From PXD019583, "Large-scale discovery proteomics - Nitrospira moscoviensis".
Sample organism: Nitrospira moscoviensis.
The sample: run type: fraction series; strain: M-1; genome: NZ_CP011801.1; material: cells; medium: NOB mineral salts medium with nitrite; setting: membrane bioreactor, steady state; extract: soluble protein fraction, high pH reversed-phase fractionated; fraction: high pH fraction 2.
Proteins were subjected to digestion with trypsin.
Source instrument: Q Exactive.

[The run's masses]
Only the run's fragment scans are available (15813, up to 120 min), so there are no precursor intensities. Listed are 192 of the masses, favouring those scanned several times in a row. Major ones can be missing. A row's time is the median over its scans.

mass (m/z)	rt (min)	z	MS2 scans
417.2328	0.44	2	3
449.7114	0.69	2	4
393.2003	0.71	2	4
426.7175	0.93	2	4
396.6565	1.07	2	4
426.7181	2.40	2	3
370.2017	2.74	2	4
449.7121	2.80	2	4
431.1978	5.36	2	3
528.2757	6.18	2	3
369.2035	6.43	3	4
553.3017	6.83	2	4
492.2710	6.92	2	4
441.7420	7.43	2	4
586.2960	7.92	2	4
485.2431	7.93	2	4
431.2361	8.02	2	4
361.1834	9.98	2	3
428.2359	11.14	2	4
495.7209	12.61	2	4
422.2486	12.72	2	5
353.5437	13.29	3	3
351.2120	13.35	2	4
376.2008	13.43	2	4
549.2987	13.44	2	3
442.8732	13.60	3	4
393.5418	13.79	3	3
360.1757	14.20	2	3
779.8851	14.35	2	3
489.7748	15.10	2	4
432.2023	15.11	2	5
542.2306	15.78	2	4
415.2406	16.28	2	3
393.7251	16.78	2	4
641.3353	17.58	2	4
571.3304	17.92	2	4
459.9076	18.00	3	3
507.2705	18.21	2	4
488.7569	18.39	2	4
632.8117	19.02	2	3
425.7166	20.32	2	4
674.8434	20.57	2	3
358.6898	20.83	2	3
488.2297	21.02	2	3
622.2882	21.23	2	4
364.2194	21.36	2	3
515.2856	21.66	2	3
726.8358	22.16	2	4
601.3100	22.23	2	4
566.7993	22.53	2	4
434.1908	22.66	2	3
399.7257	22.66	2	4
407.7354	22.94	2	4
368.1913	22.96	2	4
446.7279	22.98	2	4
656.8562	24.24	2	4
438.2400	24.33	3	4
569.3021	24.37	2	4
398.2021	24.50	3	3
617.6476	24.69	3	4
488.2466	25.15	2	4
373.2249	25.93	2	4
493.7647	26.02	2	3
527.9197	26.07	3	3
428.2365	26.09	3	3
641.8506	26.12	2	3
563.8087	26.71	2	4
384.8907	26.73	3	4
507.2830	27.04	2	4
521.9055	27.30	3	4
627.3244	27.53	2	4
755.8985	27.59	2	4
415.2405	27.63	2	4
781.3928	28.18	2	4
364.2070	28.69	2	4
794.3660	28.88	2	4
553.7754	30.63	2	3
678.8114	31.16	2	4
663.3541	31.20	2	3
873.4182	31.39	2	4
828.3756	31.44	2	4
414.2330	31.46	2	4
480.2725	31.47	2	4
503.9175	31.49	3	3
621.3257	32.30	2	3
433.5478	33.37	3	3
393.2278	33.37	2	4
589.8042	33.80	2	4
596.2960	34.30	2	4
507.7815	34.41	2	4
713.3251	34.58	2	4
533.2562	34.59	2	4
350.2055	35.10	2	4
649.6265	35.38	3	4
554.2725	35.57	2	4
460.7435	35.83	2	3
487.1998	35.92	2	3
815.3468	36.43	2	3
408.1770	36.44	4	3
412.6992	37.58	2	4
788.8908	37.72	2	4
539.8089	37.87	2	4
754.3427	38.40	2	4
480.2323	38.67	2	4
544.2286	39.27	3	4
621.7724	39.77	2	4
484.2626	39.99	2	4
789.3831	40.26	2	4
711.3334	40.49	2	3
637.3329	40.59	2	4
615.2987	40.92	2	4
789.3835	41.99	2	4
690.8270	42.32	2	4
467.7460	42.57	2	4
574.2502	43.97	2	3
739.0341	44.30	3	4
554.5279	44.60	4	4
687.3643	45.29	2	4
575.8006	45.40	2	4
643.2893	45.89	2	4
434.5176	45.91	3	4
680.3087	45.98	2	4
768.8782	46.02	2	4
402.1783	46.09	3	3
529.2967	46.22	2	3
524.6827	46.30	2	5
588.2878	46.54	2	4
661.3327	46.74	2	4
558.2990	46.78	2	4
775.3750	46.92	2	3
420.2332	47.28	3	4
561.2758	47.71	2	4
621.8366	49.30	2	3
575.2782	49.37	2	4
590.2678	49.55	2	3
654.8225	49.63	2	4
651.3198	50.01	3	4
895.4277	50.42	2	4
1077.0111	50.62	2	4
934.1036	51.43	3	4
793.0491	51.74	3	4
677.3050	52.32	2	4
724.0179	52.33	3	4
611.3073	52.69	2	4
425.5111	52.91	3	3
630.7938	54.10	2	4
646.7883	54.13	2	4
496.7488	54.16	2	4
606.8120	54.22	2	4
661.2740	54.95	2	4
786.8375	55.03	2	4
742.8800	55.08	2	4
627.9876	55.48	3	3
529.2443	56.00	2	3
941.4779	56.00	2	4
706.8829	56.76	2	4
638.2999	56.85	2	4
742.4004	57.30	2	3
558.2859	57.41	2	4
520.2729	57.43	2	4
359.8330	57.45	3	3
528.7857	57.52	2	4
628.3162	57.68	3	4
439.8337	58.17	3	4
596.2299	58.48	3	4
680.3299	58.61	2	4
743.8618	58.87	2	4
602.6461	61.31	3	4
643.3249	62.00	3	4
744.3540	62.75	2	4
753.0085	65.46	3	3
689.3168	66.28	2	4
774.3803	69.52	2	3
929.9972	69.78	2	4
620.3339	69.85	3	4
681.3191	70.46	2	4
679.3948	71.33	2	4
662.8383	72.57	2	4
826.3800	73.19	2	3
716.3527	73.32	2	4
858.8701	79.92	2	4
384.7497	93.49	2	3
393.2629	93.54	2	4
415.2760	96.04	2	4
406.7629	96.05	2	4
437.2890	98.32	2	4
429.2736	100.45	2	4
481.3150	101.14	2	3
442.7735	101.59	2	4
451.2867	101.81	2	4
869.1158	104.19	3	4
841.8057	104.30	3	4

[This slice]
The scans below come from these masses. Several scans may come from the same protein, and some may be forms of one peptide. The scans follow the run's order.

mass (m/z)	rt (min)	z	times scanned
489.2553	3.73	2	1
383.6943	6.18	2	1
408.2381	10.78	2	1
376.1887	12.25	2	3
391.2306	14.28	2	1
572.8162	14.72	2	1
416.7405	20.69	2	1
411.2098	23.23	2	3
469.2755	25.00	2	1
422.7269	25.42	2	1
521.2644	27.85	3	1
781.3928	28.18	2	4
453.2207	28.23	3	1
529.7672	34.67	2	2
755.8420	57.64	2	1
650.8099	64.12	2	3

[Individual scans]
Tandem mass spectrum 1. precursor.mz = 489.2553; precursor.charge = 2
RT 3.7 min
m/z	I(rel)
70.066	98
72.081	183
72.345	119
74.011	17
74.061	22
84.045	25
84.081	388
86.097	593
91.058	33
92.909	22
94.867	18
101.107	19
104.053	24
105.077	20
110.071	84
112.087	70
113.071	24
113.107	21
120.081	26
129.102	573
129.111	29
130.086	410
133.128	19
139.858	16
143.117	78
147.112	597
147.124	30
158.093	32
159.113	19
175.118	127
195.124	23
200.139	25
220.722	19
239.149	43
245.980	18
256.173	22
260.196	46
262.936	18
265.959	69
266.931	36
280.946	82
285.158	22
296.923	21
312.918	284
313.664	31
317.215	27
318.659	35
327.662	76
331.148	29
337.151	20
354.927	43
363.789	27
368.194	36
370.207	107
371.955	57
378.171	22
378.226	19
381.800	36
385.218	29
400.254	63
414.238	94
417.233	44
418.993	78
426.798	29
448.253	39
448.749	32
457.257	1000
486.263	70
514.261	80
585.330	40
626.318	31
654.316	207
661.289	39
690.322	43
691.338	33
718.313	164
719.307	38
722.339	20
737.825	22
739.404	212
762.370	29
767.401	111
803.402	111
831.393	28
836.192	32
Marked peaks: 72.081 imm. V; 84.045 imm. E-H2O; 84.081 imm. K-NH3; 86.097 imm. L/I; 101.107 imm. K; 104.053 imm. M; 112.087 imm. R-NH3; 129.102 y1-H2O; 129.111 imm. R; 130.086 y1-NH3; 147.112 y1; 239.149 b2-NH3; 256.173 b2; 260.196 y2; 317.215 y3; 331.148 b5++; 368.194 b3-NH3; 385.218 b3; 400.254 y4-CH4SO; 457.257 precursor-CH4SO++; 486.263 a4; 514.261 b4; 654.316 b6-CH4SO; 661.289 b5; 690.322 a6; 718.313 b6; 722.339 y6; 767.401 b7-CH4SO; 803.402 a7; 831.393 b7
First choice: VREEM(ox)GIK (prob. 99%)
From: 2-oxoglutarate:ferredoxin oxidoreductase delta subunit (forD, A0A0K2G932)

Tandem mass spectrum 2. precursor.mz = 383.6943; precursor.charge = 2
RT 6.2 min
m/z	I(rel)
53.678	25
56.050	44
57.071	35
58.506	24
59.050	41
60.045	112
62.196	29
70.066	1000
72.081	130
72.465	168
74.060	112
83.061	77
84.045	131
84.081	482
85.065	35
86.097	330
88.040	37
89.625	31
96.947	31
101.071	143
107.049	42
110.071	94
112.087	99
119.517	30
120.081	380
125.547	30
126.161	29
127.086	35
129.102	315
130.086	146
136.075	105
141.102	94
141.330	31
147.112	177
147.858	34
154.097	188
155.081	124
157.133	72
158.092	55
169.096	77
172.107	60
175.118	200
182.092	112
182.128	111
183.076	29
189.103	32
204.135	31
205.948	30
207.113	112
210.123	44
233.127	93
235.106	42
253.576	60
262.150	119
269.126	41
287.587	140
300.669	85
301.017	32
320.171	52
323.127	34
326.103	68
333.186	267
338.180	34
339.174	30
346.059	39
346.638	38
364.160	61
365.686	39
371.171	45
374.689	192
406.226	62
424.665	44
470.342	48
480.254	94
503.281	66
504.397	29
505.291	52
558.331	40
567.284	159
Marked peaks: 60.045 imm. S; 84.045 imm. Q-NH3; 101.071 a1; 112.087 imm. R-NH3; 120.081 imm. F; 158.092 y1-NH3; 172.107 a2; 175.118 y1; 182.092 b2-H2O; 183.076 b2-NH3; 262.150 y2; 269.126 b3-H2O; 333.186 y3; 374.689 precursor-H2O++; 480.254 y4; 567.284 y5
First choice: QASFASR (prob. 99%)
From: Succinate dehydrogenase/fumarate reductase, cytochrome b558 subunit (sdhC, A0A0K2GJ95)

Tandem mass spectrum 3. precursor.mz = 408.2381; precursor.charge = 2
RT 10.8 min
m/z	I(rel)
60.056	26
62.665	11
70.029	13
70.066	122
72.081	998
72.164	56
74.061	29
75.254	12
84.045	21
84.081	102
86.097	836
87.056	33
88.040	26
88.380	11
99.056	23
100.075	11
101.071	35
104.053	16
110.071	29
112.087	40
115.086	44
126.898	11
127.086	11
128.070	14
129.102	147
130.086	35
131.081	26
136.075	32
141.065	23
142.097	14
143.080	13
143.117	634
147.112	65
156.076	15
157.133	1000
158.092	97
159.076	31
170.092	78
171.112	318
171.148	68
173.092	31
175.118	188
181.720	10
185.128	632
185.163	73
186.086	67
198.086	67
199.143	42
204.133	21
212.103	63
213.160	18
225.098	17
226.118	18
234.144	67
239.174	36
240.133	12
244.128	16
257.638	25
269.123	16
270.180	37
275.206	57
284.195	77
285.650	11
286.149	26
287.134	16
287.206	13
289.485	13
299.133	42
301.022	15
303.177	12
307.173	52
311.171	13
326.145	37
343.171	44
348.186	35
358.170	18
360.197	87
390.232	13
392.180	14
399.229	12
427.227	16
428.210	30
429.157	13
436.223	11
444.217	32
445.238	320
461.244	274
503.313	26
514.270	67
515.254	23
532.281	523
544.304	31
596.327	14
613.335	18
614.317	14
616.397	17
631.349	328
Marked peaks: 72.081 imm. V; 74.061 imm. T; 84.045 imm. Q-NH3; 86.097 imm. L/I; 101.071 imm. Q; 112.087 imm. R-NH3; 131.081 internal TG-CO; 141.065 internal TG-H2O; 143.117 internal VA-CO; 157.133 a2; 158.092 y1-NH3; 159.076 internal TG; 171.112 internal VA; 173.092 internal AT; 175.118 y1; 185.128 b2; 185.163 internal LV-CO; 186.086 internal GQ; 213.160 internal LV; 257.638 y5-H2O++; 269.123 internal TGQ-H2O; 284.195 b3; 286.149 y2-NH3; 287.134 internal TGQ; 303.177 y2; 307.173 y6-H2O++; 343.171 y3-NH3; 358.170 internal ATGQ; 360.197 y3; 399.229 precursor-H2O++; 444.217 y4-NH3; 461.244 y4; 514.270 y5-H2O; 515.254 y5-NH3; 532.281 y5; 613.335 y6-H2O; 614.317 y6-NH3; 631.349 y6
First choice: ALVATGQR (prob. 99%)
From: Epimerase family protein YfcH (NITMOv2_0139, A0A0K2G6U5)

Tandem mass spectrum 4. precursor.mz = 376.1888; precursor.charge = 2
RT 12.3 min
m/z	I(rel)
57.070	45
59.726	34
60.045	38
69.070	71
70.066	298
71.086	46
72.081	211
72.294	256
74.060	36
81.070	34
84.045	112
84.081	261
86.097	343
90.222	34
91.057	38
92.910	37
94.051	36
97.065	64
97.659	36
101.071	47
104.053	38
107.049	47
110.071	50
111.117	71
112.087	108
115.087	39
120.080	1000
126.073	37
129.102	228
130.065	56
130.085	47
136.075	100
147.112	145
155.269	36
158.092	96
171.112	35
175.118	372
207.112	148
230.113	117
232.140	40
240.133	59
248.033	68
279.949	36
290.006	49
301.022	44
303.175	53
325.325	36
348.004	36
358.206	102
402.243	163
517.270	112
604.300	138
Marked peaks: 60.045 imm. S; 72.081 imm. V; 112.087 imm. R-NH3; 120.080 imm. F; 158.092 y1-NH3; 171.112 internal VA; 175.118 y1; 207.112 a2; 232.140 y2; 303.175 y3; 402.243 y4; 517.270 y5; 604.300 y6
First choice: FSDVAGR (prob. 99%)
From: Large ribosomal subunit protein bL17 (rplQ, A0A0K2GAN0)

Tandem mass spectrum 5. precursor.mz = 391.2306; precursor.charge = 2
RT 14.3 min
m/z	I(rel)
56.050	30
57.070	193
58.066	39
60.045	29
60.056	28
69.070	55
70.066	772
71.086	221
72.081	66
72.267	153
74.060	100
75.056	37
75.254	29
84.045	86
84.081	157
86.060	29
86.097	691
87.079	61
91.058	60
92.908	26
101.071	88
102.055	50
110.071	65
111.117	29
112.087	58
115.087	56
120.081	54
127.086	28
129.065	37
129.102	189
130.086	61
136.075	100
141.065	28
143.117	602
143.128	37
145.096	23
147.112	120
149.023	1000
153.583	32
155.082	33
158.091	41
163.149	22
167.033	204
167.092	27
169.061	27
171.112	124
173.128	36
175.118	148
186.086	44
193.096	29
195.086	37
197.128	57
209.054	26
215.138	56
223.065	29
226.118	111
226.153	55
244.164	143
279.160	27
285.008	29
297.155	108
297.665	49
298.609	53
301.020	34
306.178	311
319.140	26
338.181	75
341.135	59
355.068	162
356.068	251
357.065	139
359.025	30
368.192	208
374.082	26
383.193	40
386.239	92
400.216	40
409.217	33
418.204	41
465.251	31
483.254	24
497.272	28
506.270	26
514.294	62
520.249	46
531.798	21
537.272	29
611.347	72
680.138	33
Marked peaks: 70.066 imm. P; 84.045 imm. Q-NH3; 84.081 imm. K-NH3; 86.097 imm. L/I; 101.071 imm. Q; 129.102 y1-H2O; 130.086 y1-NH3; 143.117 a2; 147.112 y1; 171.112 b2; 226.153 y2-H2O; 244.164 y2; 297.155 internal PQA; 297.665 y6-NH3++; 306.178 y6++; 368.192 internal PQAA; 386.239 y4; 497.272 y5-NH3; 514.294 y5; 611.347 y6
First choice: GLPQAAPK (prob. 98%)
From: Lipoprotein (NITMOv2_4595, A0A0K2GK38)

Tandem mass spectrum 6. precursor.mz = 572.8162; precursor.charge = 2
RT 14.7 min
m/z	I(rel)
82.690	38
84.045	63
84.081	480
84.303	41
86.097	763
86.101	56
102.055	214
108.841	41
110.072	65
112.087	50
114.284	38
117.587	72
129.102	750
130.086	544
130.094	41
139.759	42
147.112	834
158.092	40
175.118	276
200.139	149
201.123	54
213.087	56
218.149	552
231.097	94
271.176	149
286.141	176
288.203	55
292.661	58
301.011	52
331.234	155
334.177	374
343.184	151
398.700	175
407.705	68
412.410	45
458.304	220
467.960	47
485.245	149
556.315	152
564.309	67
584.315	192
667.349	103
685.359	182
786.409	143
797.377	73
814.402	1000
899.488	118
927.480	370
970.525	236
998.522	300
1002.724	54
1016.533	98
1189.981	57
Marked peaks: 84.045 imm. E-H2O; 84.081 imm. K-NH3; 86.097 imm. L/I; 102.055 imm. E; 112.087 imm. R-NH3; 129.102 y1-H2O; 130.086 y1-NH3; 147.112 y1; 200.139 y2-H2O; 201.123 y2-NH3; 213.087 internal TE-H2O; 218.149 y2; 231.097 internal TE; 292.661 b5++; 331.234 y3; 334.177 b6-H2O++; 343.184 b6++; 398.700 b7-H2O++; 407.705 b7++; 485.245 b4; 556.315 a5; 564.309 precursor-NH3++; 584.315 b5; 667.349 b6-H2O; 685.359 b6; 786.409 a7; 797.377 b7-NH3; 814.402 b7; 899.488 a8; 927.480 b8; 970.525 y9-H2O; 998.522 b9
First choice: REAQVTELAK (prob. 99%)
From: Lipoprotein-releasing system, transmembrane protein LolC (lolC, A0A0K2GDK8)

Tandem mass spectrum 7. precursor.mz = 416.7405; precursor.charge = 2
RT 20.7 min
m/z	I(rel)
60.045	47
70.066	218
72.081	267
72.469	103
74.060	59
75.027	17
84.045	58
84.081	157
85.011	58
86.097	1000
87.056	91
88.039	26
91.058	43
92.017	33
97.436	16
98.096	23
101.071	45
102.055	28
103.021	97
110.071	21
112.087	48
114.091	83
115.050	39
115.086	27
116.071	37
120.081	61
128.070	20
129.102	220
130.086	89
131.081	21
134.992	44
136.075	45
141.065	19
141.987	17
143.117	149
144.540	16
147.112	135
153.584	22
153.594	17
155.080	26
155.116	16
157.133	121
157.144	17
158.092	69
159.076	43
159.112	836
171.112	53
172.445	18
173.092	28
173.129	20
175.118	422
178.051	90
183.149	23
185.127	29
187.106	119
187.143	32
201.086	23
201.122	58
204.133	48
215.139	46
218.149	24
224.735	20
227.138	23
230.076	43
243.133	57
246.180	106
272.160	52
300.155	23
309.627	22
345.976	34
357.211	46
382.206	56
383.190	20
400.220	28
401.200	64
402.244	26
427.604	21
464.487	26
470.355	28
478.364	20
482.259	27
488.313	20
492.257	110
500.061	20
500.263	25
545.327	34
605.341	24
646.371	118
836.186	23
Marked peaks: 60.045 a1; 72.081 imm. V; 74.060 imm. T; 84.045 imm. E-H2O; 84.081 imm. K-NH3; 86.097 imm. L/I; 102.055 imm. E; 129.102 y1-H2O; 130.086 y1-NH3; 131.081 internal TG-CO; 141.065 internal TG-H2O; 143.117 internal GI-CO; 147.112 y1; 159.076 internal TG; 159.112 a2; 171.112 internal GI; 173.129 internal VT-CO; 187.106 b2; 201.122 internal VT; 215.139 internal IE-CO; 243.133 internal IE; 246.180 y2; 272.160 internal TGI; 300.155 internal GIE; 357.211 y3-H2O; 401.200 internal TGIE; 545.327 y5; 646.371 y6
First choice: SVTGIEVK (prob. 98%)
From: Lipoprotein-releasing system, transmembrane protein LolC (lolC, A0A0K2GDK8)

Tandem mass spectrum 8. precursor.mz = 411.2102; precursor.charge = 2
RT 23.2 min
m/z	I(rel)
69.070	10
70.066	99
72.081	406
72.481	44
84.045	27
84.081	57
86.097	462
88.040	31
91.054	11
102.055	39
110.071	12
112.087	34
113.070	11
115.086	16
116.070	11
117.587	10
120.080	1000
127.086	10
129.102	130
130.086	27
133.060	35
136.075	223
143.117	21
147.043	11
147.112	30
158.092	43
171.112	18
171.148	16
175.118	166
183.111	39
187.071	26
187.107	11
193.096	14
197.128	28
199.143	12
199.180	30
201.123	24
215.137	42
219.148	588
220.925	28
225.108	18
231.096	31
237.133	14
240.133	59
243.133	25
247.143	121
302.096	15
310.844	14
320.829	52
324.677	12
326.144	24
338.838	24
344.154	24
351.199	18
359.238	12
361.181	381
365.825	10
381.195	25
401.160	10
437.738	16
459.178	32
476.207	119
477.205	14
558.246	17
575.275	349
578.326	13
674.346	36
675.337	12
Marked peaks: 72.081 imm. V; 84.045 imm. E-H2O; 102.055 imm. E; 112.087 imm. R-NH3; 120.080 imm. F; 158.092 y1-NH3; 171.148 internal VV-CO; 175.118 y1; 187.071 internal GE; 199.143 internal VV; 219.148 a2; 247.143 b2; 302.096 internal N(deam)GE; 344.154 y3-NH3; 361.181 y3; 459.178 y4-NH3; 476.207 y4; 558.246 y5-NH3; 575.275 y5; 674.346 y6
First choice: FVVN(deam)GER (prob. 99%)
From: CBM20 domain-containing protein (NITMOv2_3879, A0A0K2GH50)

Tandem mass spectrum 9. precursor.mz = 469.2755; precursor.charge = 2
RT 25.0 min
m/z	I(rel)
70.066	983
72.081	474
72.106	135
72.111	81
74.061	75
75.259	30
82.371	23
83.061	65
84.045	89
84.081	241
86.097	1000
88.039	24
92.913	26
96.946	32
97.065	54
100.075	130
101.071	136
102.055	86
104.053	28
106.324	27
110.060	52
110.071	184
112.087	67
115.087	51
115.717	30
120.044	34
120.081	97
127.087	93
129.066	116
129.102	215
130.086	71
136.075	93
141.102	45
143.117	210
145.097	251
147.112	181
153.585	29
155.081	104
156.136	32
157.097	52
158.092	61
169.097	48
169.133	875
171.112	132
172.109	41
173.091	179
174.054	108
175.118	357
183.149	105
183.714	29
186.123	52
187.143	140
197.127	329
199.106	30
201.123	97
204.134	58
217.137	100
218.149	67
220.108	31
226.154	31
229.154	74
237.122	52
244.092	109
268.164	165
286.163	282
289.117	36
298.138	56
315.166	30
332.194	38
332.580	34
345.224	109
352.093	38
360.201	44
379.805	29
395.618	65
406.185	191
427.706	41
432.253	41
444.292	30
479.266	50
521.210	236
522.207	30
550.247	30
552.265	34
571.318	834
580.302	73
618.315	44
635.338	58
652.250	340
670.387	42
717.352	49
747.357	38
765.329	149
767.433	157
Marked peaks: 70.066 imm. P; 72.081 imm. V; 84.045 imm. E-H2O; 102.055 imm. E; 112.087 imm. R-NH3; 143.117 a2; 158.092 y1-NH3; 171.112 b2; 175.118 y1; 268.164 b3; 286.163 y5++; 298.138 internal PEA; 345.224 y3; 571.318 y5; 670.387 y6; 767.433 y7
First choice: VAPVPEAVR (prob. 99%)
From: Putative Type IV pilus assembly protein PilP (NITMOv2_1245, A0A0K2G9P4)

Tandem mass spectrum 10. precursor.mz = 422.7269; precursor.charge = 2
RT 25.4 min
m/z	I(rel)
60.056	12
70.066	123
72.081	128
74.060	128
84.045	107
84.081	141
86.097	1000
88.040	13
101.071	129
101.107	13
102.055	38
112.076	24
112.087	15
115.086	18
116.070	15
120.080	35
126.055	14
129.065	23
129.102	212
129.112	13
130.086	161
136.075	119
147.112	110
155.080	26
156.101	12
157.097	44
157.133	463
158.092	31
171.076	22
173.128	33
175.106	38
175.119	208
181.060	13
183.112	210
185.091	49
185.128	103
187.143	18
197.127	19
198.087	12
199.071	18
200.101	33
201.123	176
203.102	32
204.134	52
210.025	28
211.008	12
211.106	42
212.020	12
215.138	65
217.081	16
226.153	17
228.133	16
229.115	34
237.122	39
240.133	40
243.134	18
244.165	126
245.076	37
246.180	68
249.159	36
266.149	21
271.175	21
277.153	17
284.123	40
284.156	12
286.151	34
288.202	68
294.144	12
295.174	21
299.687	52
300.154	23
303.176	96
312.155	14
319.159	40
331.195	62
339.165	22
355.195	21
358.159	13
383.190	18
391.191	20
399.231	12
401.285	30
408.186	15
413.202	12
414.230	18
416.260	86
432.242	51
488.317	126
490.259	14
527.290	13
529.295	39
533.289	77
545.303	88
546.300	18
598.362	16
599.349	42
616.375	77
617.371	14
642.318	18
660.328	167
Marked peaks: 84.045 imm. E-H2O; 86.097 imm. L/I; 88.040 imm. D; 102.055 imm. E; 112.087 imm. R-NH3; 129.112 imm. R; 157.133 a2; 158.092 y1-NH3; 175.119 y1; 185.128 b2; 286.151 y3-NH3; 300.154 b3; 303.176 y3; 358.159 internal LDE; 399.231 y4-NH3; 416.260 y4; 527.290 y5-H2O; 545.303 y5; 642.318 y6-H2O; 660.328 y6
First choice: ALDELGAR (prob. 99%)
From: Lipoprotein (NITMOv2_4595, A0A0K2GK38)

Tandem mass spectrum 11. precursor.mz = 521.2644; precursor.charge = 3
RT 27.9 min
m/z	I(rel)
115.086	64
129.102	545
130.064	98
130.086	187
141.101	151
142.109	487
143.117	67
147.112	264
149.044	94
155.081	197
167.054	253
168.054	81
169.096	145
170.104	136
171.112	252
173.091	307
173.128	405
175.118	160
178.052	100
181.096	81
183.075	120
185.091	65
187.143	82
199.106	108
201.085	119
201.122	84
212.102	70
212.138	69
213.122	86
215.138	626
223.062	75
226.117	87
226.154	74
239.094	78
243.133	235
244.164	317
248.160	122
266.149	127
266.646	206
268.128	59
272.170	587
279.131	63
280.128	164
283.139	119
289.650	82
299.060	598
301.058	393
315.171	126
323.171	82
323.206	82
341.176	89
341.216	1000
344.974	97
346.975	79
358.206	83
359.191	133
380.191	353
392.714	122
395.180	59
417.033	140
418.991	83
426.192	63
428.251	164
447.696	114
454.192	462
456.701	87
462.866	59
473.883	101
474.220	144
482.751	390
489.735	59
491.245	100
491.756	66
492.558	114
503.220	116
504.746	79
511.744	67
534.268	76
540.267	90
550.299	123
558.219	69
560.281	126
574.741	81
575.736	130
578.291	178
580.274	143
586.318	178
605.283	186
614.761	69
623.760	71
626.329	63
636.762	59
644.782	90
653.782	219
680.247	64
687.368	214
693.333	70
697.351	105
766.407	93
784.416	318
Marked peaks: 129.102 y1-H2O; 130.086 y1-NH3; 147.112 y1; 171.112 y3++; 173.091 a2; 183.075 b2-H2O; 201.085 b2; 212.102 internal GGP; 226.117 internal PAG; 226.154 y2-H2O; 244.164 y2; 266.149 internal APP; 280.128 b3-H2O; 283.139 internal PAGG; 323.171 internal PPAG; 323.206 y3-H2O; 341.216 y3; 380.191 internal PPAGG; 392.714 y8++; 428.251 y4; 482.751 y10-H2O++; 491.756 y10++; 540.267 y12-NH3++; 580.274 b7; 586.318 y6; 687.368 y7; 766.407 y8-H2O; 784.416 y8
First choice: EAPPAGGPTPTSASPPK (prob. 99%)
From: Outer membrane protein beta-barrel domain-containing protein (NITMOv2_4554, A0A0K2GJ06)

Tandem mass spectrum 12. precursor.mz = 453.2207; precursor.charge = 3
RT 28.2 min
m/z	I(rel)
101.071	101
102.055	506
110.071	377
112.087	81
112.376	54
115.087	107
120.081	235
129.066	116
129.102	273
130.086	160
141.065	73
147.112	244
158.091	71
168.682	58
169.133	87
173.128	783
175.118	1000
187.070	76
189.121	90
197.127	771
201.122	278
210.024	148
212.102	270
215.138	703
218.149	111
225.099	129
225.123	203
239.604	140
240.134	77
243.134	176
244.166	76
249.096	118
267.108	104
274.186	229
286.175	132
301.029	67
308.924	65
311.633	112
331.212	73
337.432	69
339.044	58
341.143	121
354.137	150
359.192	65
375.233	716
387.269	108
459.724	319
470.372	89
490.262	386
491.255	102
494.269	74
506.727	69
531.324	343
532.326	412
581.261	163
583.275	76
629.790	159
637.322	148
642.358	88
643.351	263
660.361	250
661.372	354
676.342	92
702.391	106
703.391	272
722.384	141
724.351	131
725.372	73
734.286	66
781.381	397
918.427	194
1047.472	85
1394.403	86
Marked peaks: 102.055 imm. E; 110.071 imm. H; 112.087 imm. R-NH3; 120.081 imm. F; 158.091 y1-NH3; 169.133 a2; 175.118 y1; 197.127 b2; 341.143 internal PNE; 375.233 y3; 459.724 y8++; 490.262 y4; 581.261 y10++; 583.275 b11-H2O++; 629.790 y11++; 637.322 y5; 724.351 y6; 781.381 y7; 918.427 y8; 1047.472 y9
First choice: VPNEHGSFN(deam)SLR (prob. 99%)
From: CBM20 domain-containing protein (NITMOv2_3879, A0A0K2GH50)

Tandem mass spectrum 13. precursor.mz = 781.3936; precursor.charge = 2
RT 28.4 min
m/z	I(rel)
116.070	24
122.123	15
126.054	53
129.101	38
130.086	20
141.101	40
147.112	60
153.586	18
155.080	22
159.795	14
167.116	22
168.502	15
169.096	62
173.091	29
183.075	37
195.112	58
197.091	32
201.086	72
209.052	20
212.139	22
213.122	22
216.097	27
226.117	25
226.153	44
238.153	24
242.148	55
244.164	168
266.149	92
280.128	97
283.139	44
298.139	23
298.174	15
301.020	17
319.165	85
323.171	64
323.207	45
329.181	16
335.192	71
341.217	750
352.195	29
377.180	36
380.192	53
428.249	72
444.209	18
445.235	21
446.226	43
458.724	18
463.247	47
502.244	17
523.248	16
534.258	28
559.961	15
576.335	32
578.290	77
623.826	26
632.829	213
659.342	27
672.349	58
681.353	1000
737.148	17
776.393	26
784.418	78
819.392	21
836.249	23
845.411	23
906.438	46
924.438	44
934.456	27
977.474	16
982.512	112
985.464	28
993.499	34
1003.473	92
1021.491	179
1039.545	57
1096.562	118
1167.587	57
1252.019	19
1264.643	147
Same neutral mass as scan 11, in a different charge state. Recurring here: that scan's b2, y1, y2, y3, y4 and y8.
Marked peaks: 129.101 y1-H2O; 130.086 y1-NH3; 141.101 internal AP-CO; 147.112 y1; 155.080 internal GP; 167.116 internal PP-CO; 169.096 internal AP; 173.091 a2; 183.075 b2-H2O; 195.112 internal PP; 201.086 b2; 226.117 internal PAG; 226.153 y2-H2O; 244.164 y2; 266.149 internal APP; 280.128 b3-H2O; 283.139 internal PAGG; 298.139 b3; 323.171 internal PPAG; 323.207 y3-H2O; 341.217 y3; 377.180 b4-H2O; 380.192 internal PPAGG; 428.249 y4; 444.209 internal PTSAS; 523.248 b6; 623.826 y14-H2O++; 632.829 y14++; 672.349 y15-H2O++; 681.353 y15++; 784.418 y8; 982.512 y10; 1039.545 y11; 1096.562 y12; 1167.587 y13; 1264.643 y14
First choice: EAPPAGGPTPTSASPPK (prob. 99%)
From: Outer membrane protein beta-barrel domain-containing protein (NITMOv2_4554, A0A0K2GJ06)

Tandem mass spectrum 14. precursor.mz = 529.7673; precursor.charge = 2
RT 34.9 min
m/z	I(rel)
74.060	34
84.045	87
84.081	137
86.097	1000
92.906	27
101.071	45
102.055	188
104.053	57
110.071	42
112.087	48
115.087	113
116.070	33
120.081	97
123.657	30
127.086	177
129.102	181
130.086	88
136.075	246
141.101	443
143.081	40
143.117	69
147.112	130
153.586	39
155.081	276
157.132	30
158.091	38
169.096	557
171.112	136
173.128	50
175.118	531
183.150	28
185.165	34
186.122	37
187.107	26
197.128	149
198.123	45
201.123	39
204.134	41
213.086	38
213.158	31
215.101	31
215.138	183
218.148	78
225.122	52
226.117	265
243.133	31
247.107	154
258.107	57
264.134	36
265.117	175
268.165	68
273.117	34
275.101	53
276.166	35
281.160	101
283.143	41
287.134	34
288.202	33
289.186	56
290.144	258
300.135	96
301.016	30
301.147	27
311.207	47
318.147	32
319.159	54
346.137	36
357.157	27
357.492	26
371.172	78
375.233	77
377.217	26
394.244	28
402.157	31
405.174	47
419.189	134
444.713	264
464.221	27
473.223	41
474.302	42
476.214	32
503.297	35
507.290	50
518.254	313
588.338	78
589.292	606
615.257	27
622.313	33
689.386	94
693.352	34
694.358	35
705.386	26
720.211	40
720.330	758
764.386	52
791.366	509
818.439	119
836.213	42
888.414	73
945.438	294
Marked peaks: 84.045 imm. E-H2O; 86.097 imm. L/I; 102.055 imm. E; 104.053 imm. M; 112.087 imm. R-NH3; 127.086 internal GP-CO; 141.101 internal PA-CO; 143.117 a2; 155.081 internal GP; 158.091 y1-NH3; 169.096 internal PA; 171.112 b2; 175.118 y1; 226.117 internal GPA; 268.165 b3; 273.117 y2-NH3; 290.144 y2; 300.135 internal PAM; 357.157 internal GPAM; 371.172 internal PAMA; 402.157 y3-NH3; 419.189 y3; 444.713 y8++; 464.221 y9-H2O++; 473.223 y9++; 518.254 y4; 589.292 y5; 720.330 y6; 791.366 y7; 888.414 y8; 945.438 y9
First choice: IGPAMAVEDR (prob. 99%)
From: Lipoprotein (NITMOv2_4595, A0A0K2GK38)

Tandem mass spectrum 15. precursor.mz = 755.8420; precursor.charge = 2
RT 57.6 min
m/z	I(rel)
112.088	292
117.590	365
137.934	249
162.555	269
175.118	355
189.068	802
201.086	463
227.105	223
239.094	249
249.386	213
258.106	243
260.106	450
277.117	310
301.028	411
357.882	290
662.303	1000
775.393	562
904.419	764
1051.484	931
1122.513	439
Marked peaks: 112.088 imm. R-NH3; 175.118 y1; 189.068 b2; 201.086 internal AE; 258.106 internal GAE; 260.106 b3; 277.117 internal FE; 662.303 y6; 775.393 y7
First choice: MGAEAFEIGEETAR (prob. 90%)
From: S-adenosylmethionine:tRNA ribosyltransferase-isomerase (queA, A0A0K2G8N3)

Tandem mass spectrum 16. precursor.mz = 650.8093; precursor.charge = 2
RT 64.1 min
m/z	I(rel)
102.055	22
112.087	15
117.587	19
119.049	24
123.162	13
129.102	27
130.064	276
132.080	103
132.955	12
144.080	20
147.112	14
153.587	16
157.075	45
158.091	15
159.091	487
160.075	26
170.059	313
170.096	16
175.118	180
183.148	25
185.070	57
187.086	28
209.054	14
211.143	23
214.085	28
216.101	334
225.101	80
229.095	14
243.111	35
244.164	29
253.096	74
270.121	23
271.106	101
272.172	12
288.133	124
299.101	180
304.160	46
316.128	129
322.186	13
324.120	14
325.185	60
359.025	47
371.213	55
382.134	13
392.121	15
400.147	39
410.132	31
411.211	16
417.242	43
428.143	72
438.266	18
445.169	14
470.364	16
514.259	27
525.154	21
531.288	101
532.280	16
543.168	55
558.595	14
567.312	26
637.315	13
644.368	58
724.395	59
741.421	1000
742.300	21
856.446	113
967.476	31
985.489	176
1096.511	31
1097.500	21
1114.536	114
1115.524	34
Marked peaks: 102.055 imm. E; 112.087 imm. R-NH3; 158.091 y1-NH3; 159.091 imm. W; 175.118 y1; 183.148 internal PL-CO; 211.143 internal PL; 288.133 a2; 304.160 y2; 316.128 b2; 325.185 internal PLN; 371.213 y6++; 417.242 y3; 438.266 internal PLNL; 445.169 b3; 514.259 y4-NH3; 531.288 y4; 567.312 internal PLNLE; 644.368 y5; 724.395 y6-NH3; 741.421 y6; 856.446 y7; 967.476 y8-H2O; 985.489 y8; 1097.500 y9-NH3; 1114.536 y9
First choice: WEEDPLNLER (prob. 99%)
From: CBM20 domain-containing protein (NITMOv2_3879, A0A0K2GH50)

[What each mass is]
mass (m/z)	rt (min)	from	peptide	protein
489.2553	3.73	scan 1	VREEM(ox)GIK	forD
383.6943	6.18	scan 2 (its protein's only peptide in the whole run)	QASFASR	sdhC (rests on one peptide)
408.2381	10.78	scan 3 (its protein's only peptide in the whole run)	ALVATGQR	Epimerase family protein YfcH (A0A0K2G6U5) (rests on one peptide)
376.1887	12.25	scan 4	FSDVAGR	rplQ
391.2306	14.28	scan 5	GLPQAAPK	Lipoprotein (A0A0K2GK38)
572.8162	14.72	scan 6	REAQVTELAK	lolC
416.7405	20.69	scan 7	SVTGIEVK	lolC
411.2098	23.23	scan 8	FVVN(deam)GER	CBM20 domain-containing protein (A0A0K2GH50)
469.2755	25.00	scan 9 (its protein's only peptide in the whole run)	VAPVPEAVR	Putative Type IV pilus assembly protein PilP (A0A0K2G9P4) (rests on one peptide)
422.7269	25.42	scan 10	ALDELGAR	Lipoprotein (A0A0K2GK38)
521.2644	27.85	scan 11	EAPPAGGPTPTSASPPK	Outer membrane protein beta-barrel domain-containing protein (A0A0K2GJ06)
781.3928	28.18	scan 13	EAPPAGGPTPTSASPPK	Outer membrane protein beta-barrel domain-containing protein (A0A0K2GJ06)
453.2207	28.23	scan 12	VPNEHGSFN(deam)SLR	CBM20 domain-containing protein (A0A0K2GH50)
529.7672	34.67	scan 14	IGPAMAVEDR	Lipoprotein (A0A0K2GK38)
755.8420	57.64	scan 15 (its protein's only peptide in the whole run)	MGAEAFEIGEETAR	queA (rests on one peptide)
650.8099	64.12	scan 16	WEEDPLNLER	CBM20 domain-containing protein (A0A0K2GH50)

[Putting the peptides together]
- Scans 5, 10 and 14: 3 peptides of Lipoprotein (NITMOv2_4595, A0A0K2GK38). These scans cover residues 195-204, 214-221 and 228-235 of its 246 residues.
- Scans 6 and 7: 2 peptides of Lipoprotein-releasing system, transmembrane protein LolC (lolC, A0A0K2GDK8). These scans cover residues 123-132 and 241-248 of its 425 residues.
- Scans 8, 12 and 16: 3 peptides of CBM20 domain-containing protein (NITMOv2_3879, A0A0K2GH50). These scans cover residues 67-95 of its 98 residues.